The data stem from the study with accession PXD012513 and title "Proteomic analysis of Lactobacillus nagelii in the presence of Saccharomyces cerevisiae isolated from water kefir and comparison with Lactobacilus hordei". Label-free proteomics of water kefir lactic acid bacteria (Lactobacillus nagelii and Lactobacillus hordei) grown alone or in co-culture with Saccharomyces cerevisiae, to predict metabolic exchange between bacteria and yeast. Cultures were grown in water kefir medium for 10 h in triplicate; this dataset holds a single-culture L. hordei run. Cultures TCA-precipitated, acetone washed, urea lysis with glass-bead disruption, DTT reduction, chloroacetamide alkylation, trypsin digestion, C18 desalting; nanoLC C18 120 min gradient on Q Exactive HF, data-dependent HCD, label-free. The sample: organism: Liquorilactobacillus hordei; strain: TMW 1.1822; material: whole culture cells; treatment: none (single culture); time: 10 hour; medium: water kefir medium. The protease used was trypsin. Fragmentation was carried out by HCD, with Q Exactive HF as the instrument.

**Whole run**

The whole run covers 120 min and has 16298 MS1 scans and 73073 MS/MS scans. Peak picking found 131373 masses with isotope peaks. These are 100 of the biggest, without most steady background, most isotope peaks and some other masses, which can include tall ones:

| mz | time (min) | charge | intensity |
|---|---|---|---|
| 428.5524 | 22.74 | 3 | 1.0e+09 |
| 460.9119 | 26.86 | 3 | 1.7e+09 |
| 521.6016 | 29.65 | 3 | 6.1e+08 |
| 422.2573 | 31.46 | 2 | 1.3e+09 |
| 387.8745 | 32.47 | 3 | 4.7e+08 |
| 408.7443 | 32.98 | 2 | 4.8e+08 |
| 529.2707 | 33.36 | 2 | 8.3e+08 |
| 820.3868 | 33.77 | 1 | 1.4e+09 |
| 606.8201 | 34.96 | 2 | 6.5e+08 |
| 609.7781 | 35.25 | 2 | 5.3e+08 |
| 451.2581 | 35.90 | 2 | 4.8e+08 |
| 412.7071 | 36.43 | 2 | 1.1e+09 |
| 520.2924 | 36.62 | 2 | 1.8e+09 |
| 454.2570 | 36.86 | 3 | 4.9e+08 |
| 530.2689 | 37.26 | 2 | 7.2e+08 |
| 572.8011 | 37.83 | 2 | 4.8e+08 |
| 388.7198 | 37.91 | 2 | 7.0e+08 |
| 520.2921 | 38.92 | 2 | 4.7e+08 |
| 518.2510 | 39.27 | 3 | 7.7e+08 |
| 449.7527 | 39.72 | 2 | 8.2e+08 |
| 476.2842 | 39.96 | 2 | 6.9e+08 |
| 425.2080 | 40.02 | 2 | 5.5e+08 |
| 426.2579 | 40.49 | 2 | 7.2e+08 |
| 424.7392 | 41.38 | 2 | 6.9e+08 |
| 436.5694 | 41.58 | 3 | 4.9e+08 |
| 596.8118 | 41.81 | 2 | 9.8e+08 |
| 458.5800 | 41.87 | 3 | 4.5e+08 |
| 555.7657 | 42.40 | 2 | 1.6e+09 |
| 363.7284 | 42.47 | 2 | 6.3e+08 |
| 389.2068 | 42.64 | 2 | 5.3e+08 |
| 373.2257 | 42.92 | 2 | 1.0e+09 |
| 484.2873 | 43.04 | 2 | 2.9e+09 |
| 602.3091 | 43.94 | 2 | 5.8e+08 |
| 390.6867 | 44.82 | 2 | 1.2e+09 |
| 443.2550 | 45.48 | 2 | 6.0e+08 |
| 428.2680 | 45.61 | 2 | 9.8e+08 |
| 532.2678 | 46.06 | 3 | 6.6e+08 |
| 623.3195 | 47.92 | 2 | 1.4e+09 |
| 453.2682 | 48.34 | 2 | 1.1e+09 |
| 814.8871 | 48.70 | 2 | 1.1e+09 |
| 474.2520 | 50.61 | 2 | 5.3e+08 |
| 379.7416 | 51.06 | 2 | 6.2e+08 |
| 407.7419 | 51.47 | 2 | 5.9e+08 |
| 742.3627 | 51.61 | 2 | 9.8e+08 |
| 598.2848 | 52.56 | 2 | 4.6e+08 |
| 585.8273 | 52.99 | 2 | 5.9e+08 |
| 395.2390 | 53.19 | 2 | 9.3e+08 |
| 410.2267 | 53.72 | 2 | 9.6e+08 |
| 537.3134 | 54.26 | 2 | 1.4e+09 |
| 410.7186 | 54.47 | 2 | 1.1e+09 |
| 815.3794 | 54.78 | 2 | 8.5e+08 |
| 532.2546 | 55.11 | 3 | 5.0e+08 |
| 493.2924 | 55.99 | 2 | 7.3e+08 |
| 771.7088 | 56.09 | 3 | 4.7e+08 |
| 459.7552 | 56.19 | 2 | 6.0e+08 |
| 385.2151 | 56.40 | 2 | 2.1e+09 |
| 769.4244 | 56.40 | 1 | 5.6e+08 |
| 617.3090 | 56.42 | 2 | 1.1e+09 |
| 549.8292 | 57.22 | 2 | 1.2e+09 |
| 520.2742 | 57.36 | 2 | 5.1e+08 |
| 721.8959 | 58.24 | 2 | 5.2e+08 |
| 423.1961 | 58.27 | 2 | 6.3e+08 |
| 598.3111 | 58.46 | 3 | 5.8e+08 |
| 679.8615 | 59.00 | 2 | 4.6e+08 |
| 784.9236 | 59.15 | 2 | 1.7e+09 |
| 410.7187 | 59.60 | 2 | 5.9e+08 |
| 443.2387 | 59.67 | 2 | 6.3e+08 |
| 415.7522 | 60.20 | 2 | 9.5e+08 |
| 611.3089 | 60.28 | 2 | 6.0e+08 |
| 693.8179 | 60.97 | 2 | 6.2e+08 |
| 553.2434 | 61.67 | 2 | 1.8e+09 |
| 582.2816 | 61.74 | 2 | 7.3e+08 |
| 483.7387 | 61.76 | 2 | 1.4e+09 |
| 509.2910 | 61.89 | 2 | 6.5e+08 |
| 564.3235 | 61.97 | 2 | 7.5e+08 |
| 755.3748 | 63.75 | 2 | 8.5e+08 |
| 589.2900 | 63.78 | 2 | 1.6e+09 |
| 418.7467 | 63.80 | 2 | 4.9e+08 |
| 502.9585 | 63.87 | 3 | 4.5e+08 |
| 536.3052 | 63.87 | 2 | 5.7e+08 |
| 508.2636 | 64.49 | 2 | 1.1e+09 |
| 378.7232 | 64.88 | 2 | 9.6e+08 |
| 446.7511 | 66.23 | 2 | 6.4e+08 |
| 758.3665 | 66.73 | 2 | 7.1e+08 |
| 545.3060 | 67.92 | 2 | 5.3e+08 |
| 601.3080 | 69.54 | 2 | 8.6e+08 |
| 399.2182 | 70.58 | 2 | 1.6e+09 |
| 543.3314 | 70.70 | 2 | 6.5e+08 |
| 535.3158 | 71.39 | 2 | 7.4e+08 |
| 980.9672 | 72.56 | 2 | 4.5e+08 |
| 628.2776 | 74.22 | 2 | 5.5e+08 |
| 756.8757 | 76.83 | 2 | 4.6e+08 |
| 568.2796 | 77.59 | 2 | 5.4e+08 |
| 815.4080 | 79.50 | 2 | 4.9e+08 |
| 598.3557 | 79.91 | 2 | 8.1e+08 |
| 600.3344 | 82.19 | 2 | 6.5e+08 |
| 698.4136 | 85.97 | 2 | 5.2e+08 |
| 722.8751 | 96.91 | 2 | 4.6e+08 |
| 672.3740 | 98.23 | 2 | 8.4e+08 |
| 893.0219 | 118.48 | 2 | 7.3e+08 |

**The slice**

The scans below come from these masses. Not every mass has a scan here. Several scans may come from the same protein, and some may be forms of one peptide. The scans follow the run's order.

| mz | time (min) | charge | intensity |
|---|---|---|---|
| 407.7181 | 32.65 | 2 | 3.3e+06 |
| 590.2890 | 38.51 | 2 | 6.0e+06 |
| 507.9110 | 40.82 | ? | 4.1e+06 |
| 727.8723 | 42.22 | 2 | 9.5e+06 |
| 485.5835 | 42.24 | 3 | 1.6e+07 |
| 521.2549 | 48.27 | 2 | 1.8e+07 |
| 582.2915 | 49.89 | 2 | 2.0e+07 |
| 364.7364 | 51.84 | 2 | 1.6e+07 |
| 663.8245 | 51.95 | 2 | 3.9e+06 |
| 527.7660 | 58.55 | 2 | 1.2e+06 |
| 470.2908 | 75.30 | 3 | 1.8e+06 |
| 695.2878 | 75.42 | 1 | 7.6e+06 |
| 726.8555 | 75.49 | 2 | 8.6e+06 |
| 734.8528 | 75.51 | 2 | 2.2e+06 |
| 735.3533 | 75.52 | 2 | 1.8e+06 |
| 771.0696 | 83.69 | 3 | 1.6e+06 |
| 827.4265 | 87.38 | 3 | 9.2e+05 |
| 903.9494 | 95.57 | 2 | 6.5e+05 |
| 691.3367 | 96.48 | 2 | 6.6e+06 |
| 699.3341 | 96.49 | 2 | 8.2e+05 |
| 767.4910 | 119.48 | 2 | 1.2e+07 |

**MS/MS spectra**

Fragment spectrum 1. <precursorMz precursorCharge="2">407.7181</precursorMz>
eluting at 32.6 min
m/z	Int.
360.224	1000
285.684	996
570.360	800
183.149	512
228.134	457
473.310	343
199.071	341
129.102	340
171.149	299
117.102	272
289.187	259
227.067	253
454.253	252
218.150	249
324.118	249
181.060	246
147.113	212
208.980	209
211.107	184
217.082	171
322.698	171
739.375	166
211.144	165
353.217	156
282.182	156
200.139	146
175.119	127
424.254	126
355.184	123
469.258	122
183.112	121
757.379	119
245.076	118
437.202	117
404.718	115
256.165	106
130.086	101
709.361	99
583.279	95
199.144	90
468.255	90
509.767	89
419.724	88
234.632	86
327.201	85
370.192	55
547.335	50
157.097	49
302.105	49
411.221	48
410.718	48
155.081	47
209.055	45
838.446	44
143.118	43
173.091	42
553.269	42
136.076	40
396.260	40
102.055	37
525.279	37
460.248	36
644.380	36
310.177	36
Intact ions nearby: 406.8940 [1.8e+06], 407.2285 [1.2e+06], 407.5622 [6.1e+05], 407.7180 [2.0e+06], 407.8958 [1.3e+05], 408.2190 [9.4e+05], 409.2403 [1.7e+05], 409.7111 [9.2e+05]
Ranking:
  EDPIAAAK: 0.99
Peaks accounted for: a1 (102.055); y1-H2O (129.102); y1-NH3 (130.086); y1 (147.113); int(PI-CO) (183.149); y2-H2O (200.139); int(PI) (211.144); a2 (217.082); y2 (218.150); b2-H2O (227.067); b2 (245.076); int(IAA) (256.165); int(PIA) (282.182); y6^2+ (285.684); y3 (289.187); b3-H2O (324.118); int(IAAA) (327.201); int(PIAA) (353.217); y4 (360.224); int(PIAAA) (424.254); b4-H2O (437.202); y5 (473.310); y6 (570.360)

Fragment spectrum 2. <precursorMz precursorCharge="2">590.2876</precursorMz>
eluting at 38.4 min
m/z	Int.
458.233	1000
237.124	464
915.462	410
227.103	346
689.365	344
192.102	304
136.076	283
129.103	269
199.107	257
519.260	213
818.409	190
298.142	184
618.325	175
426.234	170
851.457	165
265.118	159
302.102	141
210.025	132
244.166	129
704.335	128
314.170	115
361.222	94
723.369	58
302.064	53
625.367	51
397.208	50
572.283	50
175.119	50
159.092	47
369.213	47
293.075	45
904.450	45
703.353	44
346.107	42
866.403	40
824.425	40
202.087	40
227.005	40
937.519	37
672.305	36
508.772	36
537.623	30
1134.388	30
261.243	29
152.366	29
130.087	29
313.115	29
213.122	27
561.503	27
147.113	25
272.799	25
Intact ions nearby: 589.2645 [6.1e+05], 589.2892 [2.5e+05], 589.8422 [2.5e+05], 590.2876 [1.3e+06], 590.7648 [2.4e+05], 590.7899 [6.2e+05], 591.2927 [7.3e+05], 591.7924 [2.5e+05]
Ranking:
  YTPEAVGM[+15.9949]APK: 0.99
Peaks accounted for: y1-H2O (129.103); y1-NH3 (130.087); immonium Y (136.076); y1 (147.113); int(TP) (199.107); int(PE) (227.103); a2 (237.124); y2 (244.166); b2 (265.118); int(PEA) (298.142); int(PEAV) (397.208); y9-CH4SO^2+ (426.234); y9^2+ (458.233); y5 (519.260); y6 (618.325); y7-CH4SO (625.367); y7 (689.365); y8 (818.409); y9-CH4SO (851.457); y9 (915.462)

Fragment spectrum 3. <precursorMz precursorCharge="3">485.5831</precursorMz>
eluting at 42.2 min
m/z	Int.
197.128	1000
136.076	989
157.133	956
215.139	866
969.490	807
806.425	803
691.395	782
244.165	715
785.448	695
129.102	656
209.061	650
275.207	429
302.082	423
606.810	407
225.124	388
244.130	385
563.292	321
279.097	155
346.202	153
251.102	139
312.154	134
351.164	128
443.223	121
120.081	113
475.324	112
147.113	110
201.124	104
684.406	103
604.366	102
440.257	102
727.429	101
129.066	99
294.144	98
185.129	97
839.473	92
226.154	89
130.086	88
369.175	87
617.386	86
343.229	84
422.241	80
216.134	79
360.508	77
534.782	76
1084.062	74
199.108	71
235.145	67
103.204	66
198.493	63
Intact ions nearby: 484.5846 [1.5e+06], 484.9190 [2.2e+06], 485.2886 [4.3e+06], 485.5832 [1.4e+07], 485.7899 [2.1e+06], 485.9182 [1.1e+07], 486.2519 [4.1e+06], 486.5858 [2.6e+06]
Ranking:
  ELSGVYDSETVKK: 0.99
Peaks accounted for: y1-H2O (129.102); y1-NH3 (130.086); immonium Y (136.076); y1 (147.113); int(LS) (201.124); a2 (215.139); b2-H2O (225.124); int(SGV) (244.130); int(YD-CO) (251.102); y2 (275.207); int(YD) (279.097); b3-H2O (312.154); y6^2+ (346.202); b4-H2O (369.175); y4 (475.324); y9^2+ (534.782); y10^2+ (563.292); y5 (604.366); y11^2+ (606.810); y6 (691.395); y7 (806.425); y8 (969.490)

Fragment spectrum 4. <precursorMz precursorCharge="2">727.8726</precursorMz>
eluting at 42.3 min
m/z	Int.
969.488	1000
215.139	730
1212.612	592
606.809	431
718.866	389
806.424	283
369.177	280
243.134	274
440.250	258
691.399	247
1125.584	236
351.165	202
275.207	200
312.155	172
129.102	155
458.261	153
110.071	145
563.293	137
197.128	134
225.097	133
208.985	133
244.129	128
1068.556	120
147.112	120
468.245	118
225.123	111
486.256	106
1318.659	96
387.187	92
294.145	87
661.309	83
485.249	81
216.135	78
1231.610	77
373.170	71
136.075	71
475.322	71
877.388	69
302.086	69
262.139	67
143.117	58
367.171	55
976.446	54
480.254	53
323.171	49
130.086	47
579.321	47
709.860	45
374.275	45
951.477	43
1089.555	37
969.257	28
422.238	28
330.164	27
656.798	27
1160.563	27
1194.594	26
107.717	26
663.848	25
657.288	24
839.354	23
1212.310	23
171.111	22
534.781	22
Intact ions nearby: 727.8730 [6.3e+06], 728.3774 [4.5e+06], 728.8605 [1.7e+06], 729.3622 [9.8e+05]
The same neutral mass as scan 3, in a different charge state and at about the same time. The peaks in common include that scan's y2, y4, y6, y7, y8, y9^2+, y10^2+ and y11^2+.
Ranking:
  ELSGVYDSETVKK: 0.99
Peaks accounted for: y1-H2O (129.102); y1-NH3 (130.086); immonium Y (136.075); y1 (147.112); a2 (215.139); b2-H2O (225.123); b2 (243.134); int(SGV) (244.129); y2 (275.207); b3-H2O (312.155); b3 (330.164); b4-H2O (369.177); y3 (374.275); b4 (387.187); a5 (458.261); b5-H2O (468.245); y4 (475.322); y8^2+ (485.249); b5 (486.256); y9^2+ (534.781); y10^2+ (563.293); y11^2+ (606.809); y6 (691.399); parent-H2O^2+ (718.866); y7 (806.424); y8-H2O (951.477); y8 (969.488); y9 (1068.556); y10 (1125.584); y11-H2O (1194.594); y11 (1212.612)
Likely interfering peptide: HSAALVTDGGGIDDK [z=2] - b2 (225.097); y2 (262.139); b4 (367.171); b5 (480.254); b6 (579.321); y9 (877.388); y13 (1231.610)

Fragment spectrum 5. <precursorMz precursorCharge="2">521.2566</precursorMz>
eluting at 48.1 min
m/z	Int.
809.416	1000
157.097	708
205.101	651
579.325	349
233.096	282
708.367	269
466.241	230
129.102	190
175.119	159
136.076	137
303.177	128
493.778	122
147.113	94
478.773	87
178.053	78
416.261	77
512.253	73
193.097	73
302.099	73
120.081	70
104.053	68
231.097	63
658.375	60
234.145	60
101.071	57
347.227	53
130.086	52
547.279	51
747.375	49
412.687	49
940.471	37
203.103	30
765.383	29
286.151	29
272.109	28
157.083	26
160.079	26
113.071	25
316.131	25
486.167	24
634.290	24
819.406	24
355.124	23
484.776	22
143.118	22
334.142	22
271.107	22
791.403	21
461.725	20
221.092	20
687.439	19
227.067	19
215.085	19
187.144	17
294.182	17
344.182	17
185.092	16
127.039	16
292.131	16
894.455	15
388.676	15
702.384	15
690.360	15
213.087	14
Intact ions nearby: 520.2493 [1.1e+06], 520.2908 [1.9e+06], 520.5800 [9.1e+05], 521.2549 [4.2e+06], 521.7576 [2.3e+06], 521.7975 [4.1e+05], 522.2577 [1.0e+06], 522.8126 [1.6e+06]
Ranking:
  TMTELYQR: 0.99
Peaks accounted for: immonium Q (101.071); immonium M (104.053); immonium Y (136.076); y1 (175.119); int(TE-CO) (203.103); a2 (205.101); int(TE-H2O) (213.087); b2-H2O (215.085); int(TE) (231.097); b2 (233.096); y2-NH3 (286.151); int(YQ) (292.131); y2 (303.177); b3-H2O (316.131); b3 (334.142); int(TEL) (344.182); y7-H2O^2+ (461.725); y3 (466.241); parent-H2O^2+ (512.253); y4 (579.325); y5-H2O (690.360); y5 (708.367); y6-H2O (791.403); y6 (809.416)

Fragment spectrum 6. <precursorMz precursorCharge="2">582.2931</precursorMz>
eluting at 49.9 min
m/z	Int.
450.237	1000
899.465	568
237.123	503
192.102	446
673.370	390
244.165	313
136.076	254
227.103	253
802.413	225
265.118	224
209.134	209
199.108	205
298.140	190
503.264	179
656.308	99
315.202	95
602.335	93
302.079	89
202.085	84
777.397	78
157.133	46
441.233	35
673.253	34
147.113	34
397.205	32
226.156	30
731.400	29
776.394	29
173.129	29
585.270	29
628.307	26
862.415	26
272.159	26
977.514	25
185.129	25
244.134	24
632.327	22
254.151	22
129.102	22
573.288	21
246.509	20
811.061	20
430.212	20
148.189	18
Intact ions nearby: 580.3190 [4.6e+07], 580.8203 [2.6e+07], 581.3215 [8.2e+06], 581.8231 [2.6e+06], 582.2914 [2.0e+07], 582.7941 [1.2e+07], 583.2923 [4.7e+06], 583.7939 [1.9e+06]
Relative to scan 2, the neutral mass is about 15.99 Da lighter. Shared peaks include that scan's b2, y1 and y2. Shifted by that mass: that scan's y5 to 503.264, y6 to 602.335, y7 to 673.370, y8 to 802.413, y9 to 899.465.
Ranking:
  YTPEAVGMAPK: 0.99
Peaks accounted for: y1-H2O (129.102); immonium Y (136.076); y1 (147.113); int(TP) (199.108); y2-H2O (226.156); int(PE) (227.103); a2 (237.123); y2 (244.165); b2 (265.118); int(PEA) (298.140); y3 (315.202); int(PEAV) (397.205); y9-H2O^2+ (441.233); y9^2+ (450.237); y5 (503.264); parent-H2O^2+ (573.288); int(PEAVGM) (585.270); y6 (602.335); y7 (673.370); y8 (802.413); y9 (899.465)

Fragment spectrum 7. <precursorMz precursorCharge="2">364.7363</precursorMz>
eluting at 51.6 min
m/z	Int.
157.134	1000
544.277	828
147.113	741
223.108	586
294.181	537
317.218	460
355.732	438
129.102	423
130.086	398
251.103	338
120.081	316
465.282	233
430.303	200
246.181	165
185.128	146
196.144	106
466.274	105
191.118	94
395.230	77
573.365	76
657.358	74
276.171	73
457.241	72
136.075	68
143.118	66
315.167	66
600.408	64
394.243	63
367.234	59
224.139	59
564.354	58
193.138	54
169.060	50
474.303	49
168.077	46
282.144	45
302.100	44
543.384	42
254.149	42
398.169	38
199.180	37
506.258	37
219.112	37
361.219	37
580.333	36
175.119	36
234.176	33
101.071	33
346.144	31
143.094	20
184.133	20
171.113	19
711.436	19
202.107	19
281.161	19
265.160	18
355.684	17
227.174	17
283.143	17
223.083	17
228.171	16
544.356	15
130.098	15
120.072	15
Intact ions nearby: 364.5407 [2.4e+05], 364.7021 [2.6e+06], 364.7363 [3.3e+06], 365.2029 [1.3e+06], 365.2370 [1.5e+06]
Ranking:
  QGLLAVK: 0.99
Peaks accounted for: a1 (101.071); y1-H2O (129.102); y1-NH3 (130.086); y1 (147.113); b2-H2O (168.077); b2-NH3 (169.060); y2-H2O (228.171); y2 (246.181); b3-H2O (281.161); b3-NH3 (282.144); y3 (317.218); parent-H2O^2+ (355.732); b4-H2O (394.243); b4-NH3 (395.230); y4 (430.303); b5-H2O (465.282); y5 (543.384); b6-H2O (564.354); y6 (600.408)

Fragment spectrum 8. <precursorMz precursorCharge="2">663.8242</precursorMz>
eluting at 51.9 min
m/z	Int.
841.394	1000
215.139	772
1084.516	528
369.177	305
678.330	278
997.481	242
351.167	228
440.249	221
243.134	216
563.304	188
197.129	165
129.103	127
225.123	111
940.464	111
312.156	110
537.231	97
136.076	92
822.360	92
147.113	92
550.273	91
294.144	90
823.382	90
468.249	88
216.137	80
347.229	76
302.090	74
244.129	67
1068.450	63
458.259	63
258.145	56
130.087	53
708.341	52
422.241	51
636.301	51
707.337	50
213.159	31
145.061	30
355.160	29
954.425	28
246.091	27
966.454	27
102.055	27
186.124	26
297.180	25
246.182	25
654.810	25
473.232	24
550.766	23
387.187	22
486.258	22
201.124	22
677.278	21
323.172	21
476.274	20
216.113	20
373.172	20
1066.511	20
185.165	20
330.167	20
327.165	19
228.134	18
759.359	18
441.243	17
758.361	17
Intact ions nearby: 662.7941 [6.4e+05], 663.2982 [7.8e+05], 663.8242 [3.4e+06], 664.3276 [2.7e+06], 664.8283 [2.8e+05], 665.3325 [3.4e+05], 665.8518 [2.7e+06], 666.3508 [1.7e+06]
Compared with scan 3, this peptide measures about 128.09 Da lighter. Recurring here: scan 3's y1. Moved by the same mass: that scan's y4 to 347.229 (y3 here), y5 to 476.274 (y4 here), y6 to 563.304 (y5 here), y7 to 678.330 (y6 here), y8 to 841.394 (y7 here).
Ranking:
  ELSGVYDSETVK: 0.99
Peaks accounted for: a1 (102.055); y1-H2O (129.103); y1-NH3 (130.087); immonium Y (136.076); y1 (147.113); int(LS) (201.124); a2 (215.139); b2-H2O (225.123); b2 (243.134); int(SGV) (244.129); y2 (246.182); b3-H2O (312.156); b3 (330.167); y3 (347.229); b4-H2O (369.177); b4 (387.187); y4-H2O (458.259); b5-H2O (468.249); y4 (476.274); b5 (486.258); y5 (563.304); y6 (678.330); y7-H2O (823.382); y7 (841.394); y8 (940.464); y9 (997.481); y10-H2O (1066.511); y10 (1084.516)
Likely interfering peptide: SGINMDAVGEM[+15.9949]GK [z=2] - b2 (145.061); b3 (258.145); y5 (537.231); y6 (636.301); y7 (707.337)

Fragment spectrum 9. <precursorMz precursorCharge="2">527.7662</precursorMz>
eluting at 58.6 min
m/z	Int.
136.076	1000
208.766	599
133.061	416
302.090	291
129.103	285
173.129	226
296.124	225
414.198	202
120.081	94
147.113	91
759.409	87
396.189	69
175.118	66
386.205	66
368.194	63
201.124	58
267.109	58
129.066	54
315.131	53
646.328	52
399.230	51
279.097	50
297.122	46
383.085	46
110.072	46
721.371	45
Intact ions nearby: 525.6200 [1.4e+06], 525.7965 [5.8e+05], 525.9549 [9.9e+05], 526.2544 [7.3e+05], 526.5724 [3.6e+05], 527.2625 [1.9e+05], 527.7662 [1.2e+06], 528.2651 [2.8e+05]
Ranking: unassigned

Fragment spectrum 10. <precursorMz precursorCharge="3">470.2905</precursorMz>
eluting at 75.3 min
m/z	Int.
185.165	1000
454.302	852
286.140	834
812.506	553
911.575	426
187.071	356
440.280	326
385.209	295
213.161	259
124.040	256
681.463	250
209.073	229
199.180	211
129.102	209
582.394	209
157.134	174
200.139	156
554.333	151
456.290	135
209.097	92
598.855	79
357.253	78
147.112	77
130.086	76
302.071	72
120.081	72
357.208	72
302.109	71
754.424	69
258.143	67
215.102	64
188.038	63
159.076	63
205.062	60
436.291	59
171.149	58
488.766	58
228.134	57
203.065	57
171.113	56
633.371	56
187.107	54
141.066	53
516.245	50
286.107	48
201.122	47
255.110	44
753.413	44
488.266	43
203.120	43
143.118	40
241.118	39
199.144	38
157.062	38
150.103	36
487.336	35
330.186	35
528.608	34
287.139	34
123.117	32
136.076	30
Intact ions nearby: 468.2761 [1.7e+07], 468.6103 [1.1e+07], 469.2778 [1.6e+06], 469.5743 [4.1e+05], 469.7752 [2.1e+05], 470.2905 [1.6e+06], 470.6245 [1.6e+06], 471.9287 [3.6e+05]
Ranking:
  IVDAVVMVKPPIK: 0.99
Peaks accounted for: y1-H2O (129.102); y1-NH3 (130.086); int(AV-CO) (143.118); y1 (147.112); int(DA-CO) (159.076); int(AV) (171.113); int(VV-CO) (171.149); a2 (185.165); int(DA) (187.071); int(VD-CO) (187.107); int(VV) (199.144); b2 (213.161); int(VD) (215.102); int(VDA) (286.140); int(VVM) (330.186); y3 (357.253); int(VDAV) (385.209); y4-H2O (436.291); y4 (454.302); y8^2+ (456.290); y5 (582.394); y11^2+ (598.855); y6 (681.463); y7 (812.506); y8 (911.575)

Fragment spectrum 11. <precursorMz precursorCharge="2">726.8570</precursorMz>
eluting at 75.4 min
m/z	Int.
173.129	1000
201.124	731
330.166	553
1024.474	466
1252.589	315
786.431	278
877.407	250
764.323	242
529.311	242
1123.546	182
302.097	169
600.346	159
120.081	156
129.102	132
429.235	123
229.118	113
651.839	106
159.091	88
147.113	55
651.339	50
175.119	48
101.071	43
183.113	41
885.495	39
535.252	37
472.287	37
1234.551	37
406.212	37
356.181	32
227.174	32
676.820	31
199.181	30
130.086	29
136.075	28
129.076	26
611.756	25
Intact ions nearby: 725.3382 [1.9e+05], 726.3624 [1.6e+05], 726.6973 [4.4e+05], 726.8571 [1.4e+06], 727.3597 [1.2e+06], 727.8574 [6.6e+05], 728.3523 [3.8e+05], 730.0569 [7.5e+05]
Ranking:
  TVEVFLNDEQMK: 0.99
Peaks accounted for: immonium Q (101.071); immonium F (120.081); y1-H2O (129.102); y1-NH3 (130.086); y1 (147.113); a2 (173.129); b2-H2O (183.113); b2 (201.124); int(VE) (229.118); b3 (330.166); y3 (406.212); b4 (429.235); y4 (535.252); y6 (764.323); y7 (877.407); y8 (1024.474); y9 (1123.546); y10 (1252.589)

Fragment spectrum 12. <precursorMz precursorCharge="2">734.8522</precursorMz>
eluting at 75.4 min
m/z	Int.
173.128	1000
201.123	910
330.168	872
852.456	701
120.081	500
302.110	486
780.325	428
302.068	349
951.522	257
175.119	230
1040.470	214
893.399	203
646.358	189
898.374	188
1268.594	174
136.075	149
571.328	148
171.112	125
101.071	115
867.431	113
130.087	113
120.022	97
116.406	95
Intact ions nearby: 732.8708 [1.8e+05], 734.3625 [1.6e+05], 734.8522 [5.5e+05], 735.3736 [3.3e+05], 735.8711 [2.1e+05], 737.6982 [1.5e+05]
Relative to scan 11, the neutral mass is about 15.99 Da heavier. The peaks in common include scan 11's b2 and b3. Moved by the same mass: that scan's y6 to 780.325, y7 to 893.399, y8 to 1040.470, y10 to 1268.594.
Ranking:
  TVEVFLNDEQM[+15.9949]K: 0.90
Peaks accounted for: immonium Q (101.071); immonium F (120.081); y1-NH3 (130.087); a2 (173.128); b2 (201.123); b3 (330.168); y6 (780.325); y7 (893.399); y8 (1040.470); y10 (1268.594)

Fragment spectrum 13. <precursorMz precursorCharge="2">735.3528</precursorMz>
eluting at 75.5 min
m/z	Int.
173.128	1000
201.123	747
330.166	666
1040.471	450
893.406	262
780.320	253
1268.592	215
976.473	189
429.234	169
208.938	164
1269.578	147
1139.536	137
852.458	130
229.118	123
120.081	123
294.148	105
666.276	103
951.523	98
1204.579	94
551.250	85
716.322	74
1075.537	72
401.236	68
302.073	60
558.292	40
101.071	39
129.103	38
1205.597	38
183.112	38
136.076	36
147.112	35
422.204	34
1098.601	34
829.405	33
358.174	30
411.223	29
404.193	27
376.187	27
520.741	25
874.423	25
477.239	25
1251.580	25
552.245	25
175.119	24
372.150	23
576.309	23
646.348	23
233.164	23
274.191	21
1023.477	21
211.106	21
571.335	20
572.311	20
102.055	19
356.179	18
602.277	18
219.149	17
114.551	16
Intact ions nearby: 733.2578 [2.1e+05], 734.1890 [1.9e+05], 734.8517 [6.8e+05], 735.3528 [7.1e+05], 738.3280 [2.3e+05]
Ranking:
  TVEVFLNDEQM[+15.9949]K via the M+1 peak: 0.99
Peaks accounted for: immonium Q (101.071); immonium E (102.055); immonium F (120.081); y1-H2O (129.103); y1 (147.112); a2 (173.128); b2-H2O (183.112); b2 (201.123); int(VE-H2O) (211.106); int(VE) (229.118); y2 (294.148); b3 (330.166); int(EVF-H2O) (358.174); int(EVF) (376.187); y3-H2O (404.193); b4-H2O (411.223); y3 (422.204); b4 (429.234); y8^2+ (520.741); y4 (551.250); b5-H2O (558.292); b5 (576.309); y5-CH4SO (602.277); y5 (666.276); y6-CH4SO (716.322); y6 (780.320); y7-CH4SO (829.405); y7 (893.406); y8-CH4SO (976.473); y8 (1040.471); y9-CH4SO (1075.537); y9 (1139.536); y10-CH4SO (1204.579); y10 (1268.592)

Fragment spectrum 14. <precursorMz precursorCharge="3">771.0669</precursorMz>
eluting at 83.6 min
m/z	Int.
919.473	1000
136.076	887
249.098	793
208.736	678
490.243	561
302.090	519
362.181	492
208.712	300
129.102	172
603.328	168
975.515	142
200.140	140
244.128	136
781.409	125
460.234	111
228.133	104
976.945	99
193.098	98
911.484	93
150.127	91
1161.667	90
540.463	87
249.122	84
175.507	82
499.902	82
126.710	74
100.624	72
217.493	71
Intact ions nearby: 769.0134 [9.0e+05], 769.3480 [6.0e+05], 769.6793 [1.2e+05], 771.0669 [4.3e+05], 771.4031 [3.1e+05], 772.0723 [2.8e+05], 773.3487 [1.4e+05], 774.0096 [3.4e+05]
Ranking:
  [-17.0265]-QHIQIFANTDKIPDTAITSSK: 0.90
Peaks accounted for: y1-H2O (129.102); int(DK) (244.128); b2 (249.098); b3 (362.181); b4 (490.243); b5 (603.328); y15^2+ (781.409); y17^2+ (911.484); y9 (919.473); y18^2+ (975.515)

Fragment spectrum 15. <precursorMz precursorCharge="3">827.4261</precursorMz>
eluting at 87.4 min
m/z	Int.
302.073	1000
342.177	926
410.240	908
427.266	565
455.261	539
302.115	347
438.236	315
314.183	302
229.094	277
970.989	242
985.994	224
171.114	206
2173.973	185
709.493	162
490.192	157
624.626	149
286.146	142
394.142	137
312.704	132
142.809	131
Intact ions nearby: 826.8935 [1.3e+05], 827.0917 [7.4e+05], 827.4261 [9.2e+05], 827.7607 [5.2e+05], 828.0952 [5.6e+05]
Ranking: unknown

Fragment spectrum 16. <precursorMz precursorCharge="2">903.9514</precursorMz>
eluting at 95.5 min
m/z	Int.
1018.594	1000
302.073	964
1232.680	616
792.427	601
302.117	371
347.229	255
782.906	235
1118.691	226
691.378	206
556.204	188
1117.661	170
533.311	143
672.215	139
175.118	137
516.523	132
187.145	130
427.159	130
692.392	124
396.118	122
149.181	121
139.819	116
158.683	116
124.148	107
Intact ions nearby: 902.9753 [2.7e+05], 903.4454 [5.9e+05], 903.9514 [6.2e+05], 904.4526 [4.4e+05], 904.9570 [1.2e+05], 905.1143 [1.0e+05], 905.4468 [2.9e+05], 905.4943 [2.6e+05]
Ranking:
  ESNNEDVILTSAWSIK via the M+1 peak: 0.90
Peaks accounted for: y3 (347.229); b4-H2O (427.159); y4 (533.311); b5-H2O (556.204); b6-NH3 (672.215); y6 (691.378); y7 (792.427); y9 (1018.594); y10 (1117.661); y11 (1232.680)

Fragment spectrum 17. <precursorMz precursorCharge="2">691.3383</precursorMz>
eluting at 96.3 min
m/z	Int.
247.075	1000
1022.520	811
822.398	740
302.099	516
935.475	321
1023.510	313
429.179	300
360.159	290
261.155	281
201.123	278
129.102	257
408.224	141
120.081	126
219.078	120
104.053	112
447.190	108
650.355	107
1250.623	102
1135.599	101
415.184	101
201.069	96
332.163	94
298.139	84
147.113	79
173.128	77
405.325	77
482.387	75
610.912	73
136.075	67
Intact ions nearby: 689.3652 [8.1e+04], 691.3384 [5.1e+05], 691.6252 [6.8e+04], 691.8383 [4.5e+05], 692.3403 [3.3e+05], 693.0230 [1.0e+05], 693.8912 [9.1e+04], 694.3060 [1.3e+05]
Ranking:
  MDISLGDELFNK: 0.99
Peaks accounted for: immonium M (104.053); immonium F (120.081); y1-H2O (129.102); y1 (147.113); int(IS-CO) (173.128); int(IS) (201.123); a2 (219.078); b2 (247.075); y2 (261.155); int(GDE) (302.099); a3 (332.163); b3 (360.159); y3 (408.224); int(LGDE) (415.184); b4-H2O (429.179); b4 (447.190); y5 (650.355); y7 (822.398); y8 (935.475); y9 (1022.520); y10 (1135.599); y11 (1250.623)

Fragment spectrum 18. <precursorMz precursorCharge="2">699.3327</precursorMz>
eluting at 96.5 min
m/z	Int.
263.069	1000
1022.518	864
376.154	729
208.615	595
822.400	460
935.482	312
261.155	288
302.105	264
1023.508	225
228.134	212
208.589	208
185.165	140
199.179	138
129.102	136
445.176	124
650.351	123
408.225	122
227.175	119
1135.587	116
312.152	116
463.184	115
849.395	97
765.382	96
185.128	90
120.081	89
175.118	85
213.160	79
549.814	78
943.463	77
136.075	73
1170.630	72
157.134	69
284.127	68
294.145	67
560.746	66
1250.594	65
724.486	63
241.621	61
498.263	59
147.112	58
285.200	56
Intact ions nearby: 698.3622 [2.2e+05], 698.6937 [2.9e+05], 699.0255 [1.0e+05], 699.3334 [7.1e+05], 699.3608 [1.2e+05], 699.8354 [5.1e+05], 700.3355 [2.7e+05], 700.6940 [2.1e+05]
Compared with scan 17, the neutral mass is about 15.99 Da heavier. The peaks in common include that scan's y1, y2, y3, y5, y7, y8, y9 and y10. Moved by the same mass: scan 17's b2 to 263.069, b3 to 376.154, b4 to 463.184.
Ranking:
  M[+15.9949]DISLGDELFNK: 0.99
Peaks accounted for: immonium F (120.081); y1-H2O (129.102); y1 (147.112); y2 (261.155); b2 (263.069); b3-CH4SO (312.152); b3 (376.154); y3 (408.225); b4-H2O (445.176); b4 (463.184); y5 (650.351); y6 (765.382); y7 (822.400); y8 (935.482); y9 (1022.518); y10 (1135.587)

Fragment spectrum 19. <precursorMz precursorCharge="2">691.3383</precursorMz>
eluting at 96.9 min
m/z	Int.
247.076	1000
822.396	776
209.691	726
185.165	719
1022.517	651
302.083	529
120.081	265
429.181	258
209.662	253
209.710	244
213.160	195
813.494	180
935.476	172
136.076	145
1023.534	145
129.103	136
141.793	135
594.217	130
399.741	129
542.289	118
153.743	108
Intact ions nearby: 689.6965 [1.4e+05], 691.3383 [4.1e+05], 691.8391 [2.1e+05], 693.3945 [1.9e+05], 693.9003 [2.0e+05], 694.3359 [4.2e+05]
Same precursor as scan 17. Recurring here: that scan's b2, y7, y8 and y9.
Ranking:
  MDISLGDELFNK: 0.90
Peaks accounted for: immonium F (120.081); y1-H2O (129.103); b2 (247.076); b4-H2O (429.181); y7 (822.396); y8 (935.476); y9 (1022.517)

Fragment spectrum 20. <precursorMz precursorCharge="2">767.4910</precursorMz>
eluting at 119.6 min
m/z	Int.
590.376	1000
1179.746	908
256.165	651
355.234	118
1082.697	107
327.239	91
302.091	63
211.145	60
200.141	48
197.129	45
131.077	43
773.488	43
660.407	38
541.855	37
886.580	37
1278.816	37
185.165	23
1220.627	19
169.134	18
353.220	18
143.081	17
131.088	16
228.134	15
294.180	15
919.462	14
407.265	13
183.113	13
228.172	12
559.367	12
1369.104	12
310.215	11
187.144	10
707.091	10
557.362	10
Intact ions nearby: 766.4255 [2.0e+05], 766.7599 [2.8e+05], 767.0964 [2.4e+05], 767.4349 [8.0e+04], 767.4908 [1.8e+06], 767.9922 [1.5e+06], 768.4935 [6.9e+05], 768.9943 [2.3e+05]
Ranking:
  AAIVPPVLLTGIITR: 0.99
Peaks accounted for: b2 (143.081); int(VP-CO) (169.134); int(VP) (197.129); a3 (228.172); b3 (256.165); int(VPP) (294.180); int(IVP) (310.215); a4 (327.239); b4 (355.234); int(IVPP) (407.265); y10^2+ (541.855); y11^2+ (590.376); y6 (660.407); y7 (773.488); y8 (886.580); y10 (1082.697); y11 (1179.746); y12 (1278.816)

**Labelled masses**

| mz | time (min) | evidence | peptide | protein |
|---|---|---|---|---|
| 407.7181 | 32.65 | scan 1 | EDPIAAAK | Diacylglycerol kinase (A0A3S6QME8) |
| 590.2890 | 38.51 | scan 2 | YTPEAVGM[+15.9949]APK | ASCH protein (A0A3Q8CYC8) |
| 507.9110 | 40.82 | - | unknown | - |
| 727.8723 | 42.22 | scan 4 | ELSGVYDSETVKK | ASCH protein (A0A3Q8CYC8) |
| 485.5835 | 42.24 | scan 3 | ELSGVYDSETVKK | ASCH protein (A0A3Q8CYC8) |
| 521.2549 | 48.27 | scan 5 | TMTELYQR | ASCH protein (A0A3Q8CYC8) |
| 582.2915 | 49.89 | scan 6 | YTPEAVGMAPK | ASCH protein (A0A3Q8CYC8) |
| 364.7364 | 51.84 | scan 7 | QGLLAVK | ASCH protein (A0A3Q8CYC8) |
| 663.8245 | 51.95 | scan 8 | ELSGVYDSETVK | ASCH protein (A0A3Q8CYC8) |
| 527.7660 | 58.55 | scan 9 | unknown | - |
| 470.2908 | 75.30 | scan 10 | IVDAVVMVKPPIK | Enoyl-CoA hydratase (A0A3S6QPZ4) |
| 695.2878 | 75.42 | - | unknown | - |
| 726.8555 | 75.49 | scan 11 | TVEVFLNDEQMK | ASCH protein (A0A3Q8CYC8) |
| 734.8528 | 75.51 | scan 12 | TVEVFLNDEQM[+15.9949]K | ASCH protein (A0A3Q8CYC8) |
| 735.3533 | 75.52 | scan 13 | TVEVFLNDEQM[+15.9949]K via the M+1 peak | ASCH protein (A0A3Q8CYC8) |
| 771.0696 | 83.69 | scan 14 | [-17.0265]-QHIQIFANTDKIPDTAITSSK | Diacylglycerol kinase (A0A3S6QME8) |
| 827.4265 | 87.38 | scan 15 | unknown | - |
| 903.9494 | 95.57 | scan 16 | ESNNEDVILTSAWSIK via the M+1 peak | ASCH protein (A0A3Q8CYC8) |
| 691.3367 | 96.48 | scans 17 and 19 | MDISLGDELFNK | ASCH protein (A0A3Q8CYC8) |
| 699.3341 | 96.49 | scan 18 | M[+15.9949]DISLGDELFNK | ASCH protein (A0A3Q8CYC8) |
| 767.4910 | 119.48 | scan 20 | AAIVPPVLLTGIITR | Enoyl-CoA hydratase (A0A3S6QPZ4) |

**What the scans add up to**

- Scans 1 and 14: 2 peptides of Diacylglycerol kinase (BSQ49_01925, A0A3S6QME8, Liquorilactobacillus hordei). These scans cover residues 108-115 and 291-311 of its 345 residues.
- Scans 2, 3, 4, 5, 6, 7, 8, 11, 12, 13, 16, 17, 18 and 19: 8 peptides of ASCH protein (BSQ49_04185, A0A3Q8CYC8, Liquorilactobacillus hordei). These scans cover residues 1-12, 19-30, 43-58 and 62-100 of its 109 residues.
- Scans 10 and 20: 2 peptides of Enoyl-CoA hydratase (BSQ49_07935, A0A3S6QPZ4, Liquorilactobacillus hordei). These scans cover residues 59-73 and 133-145 of its 161 residues.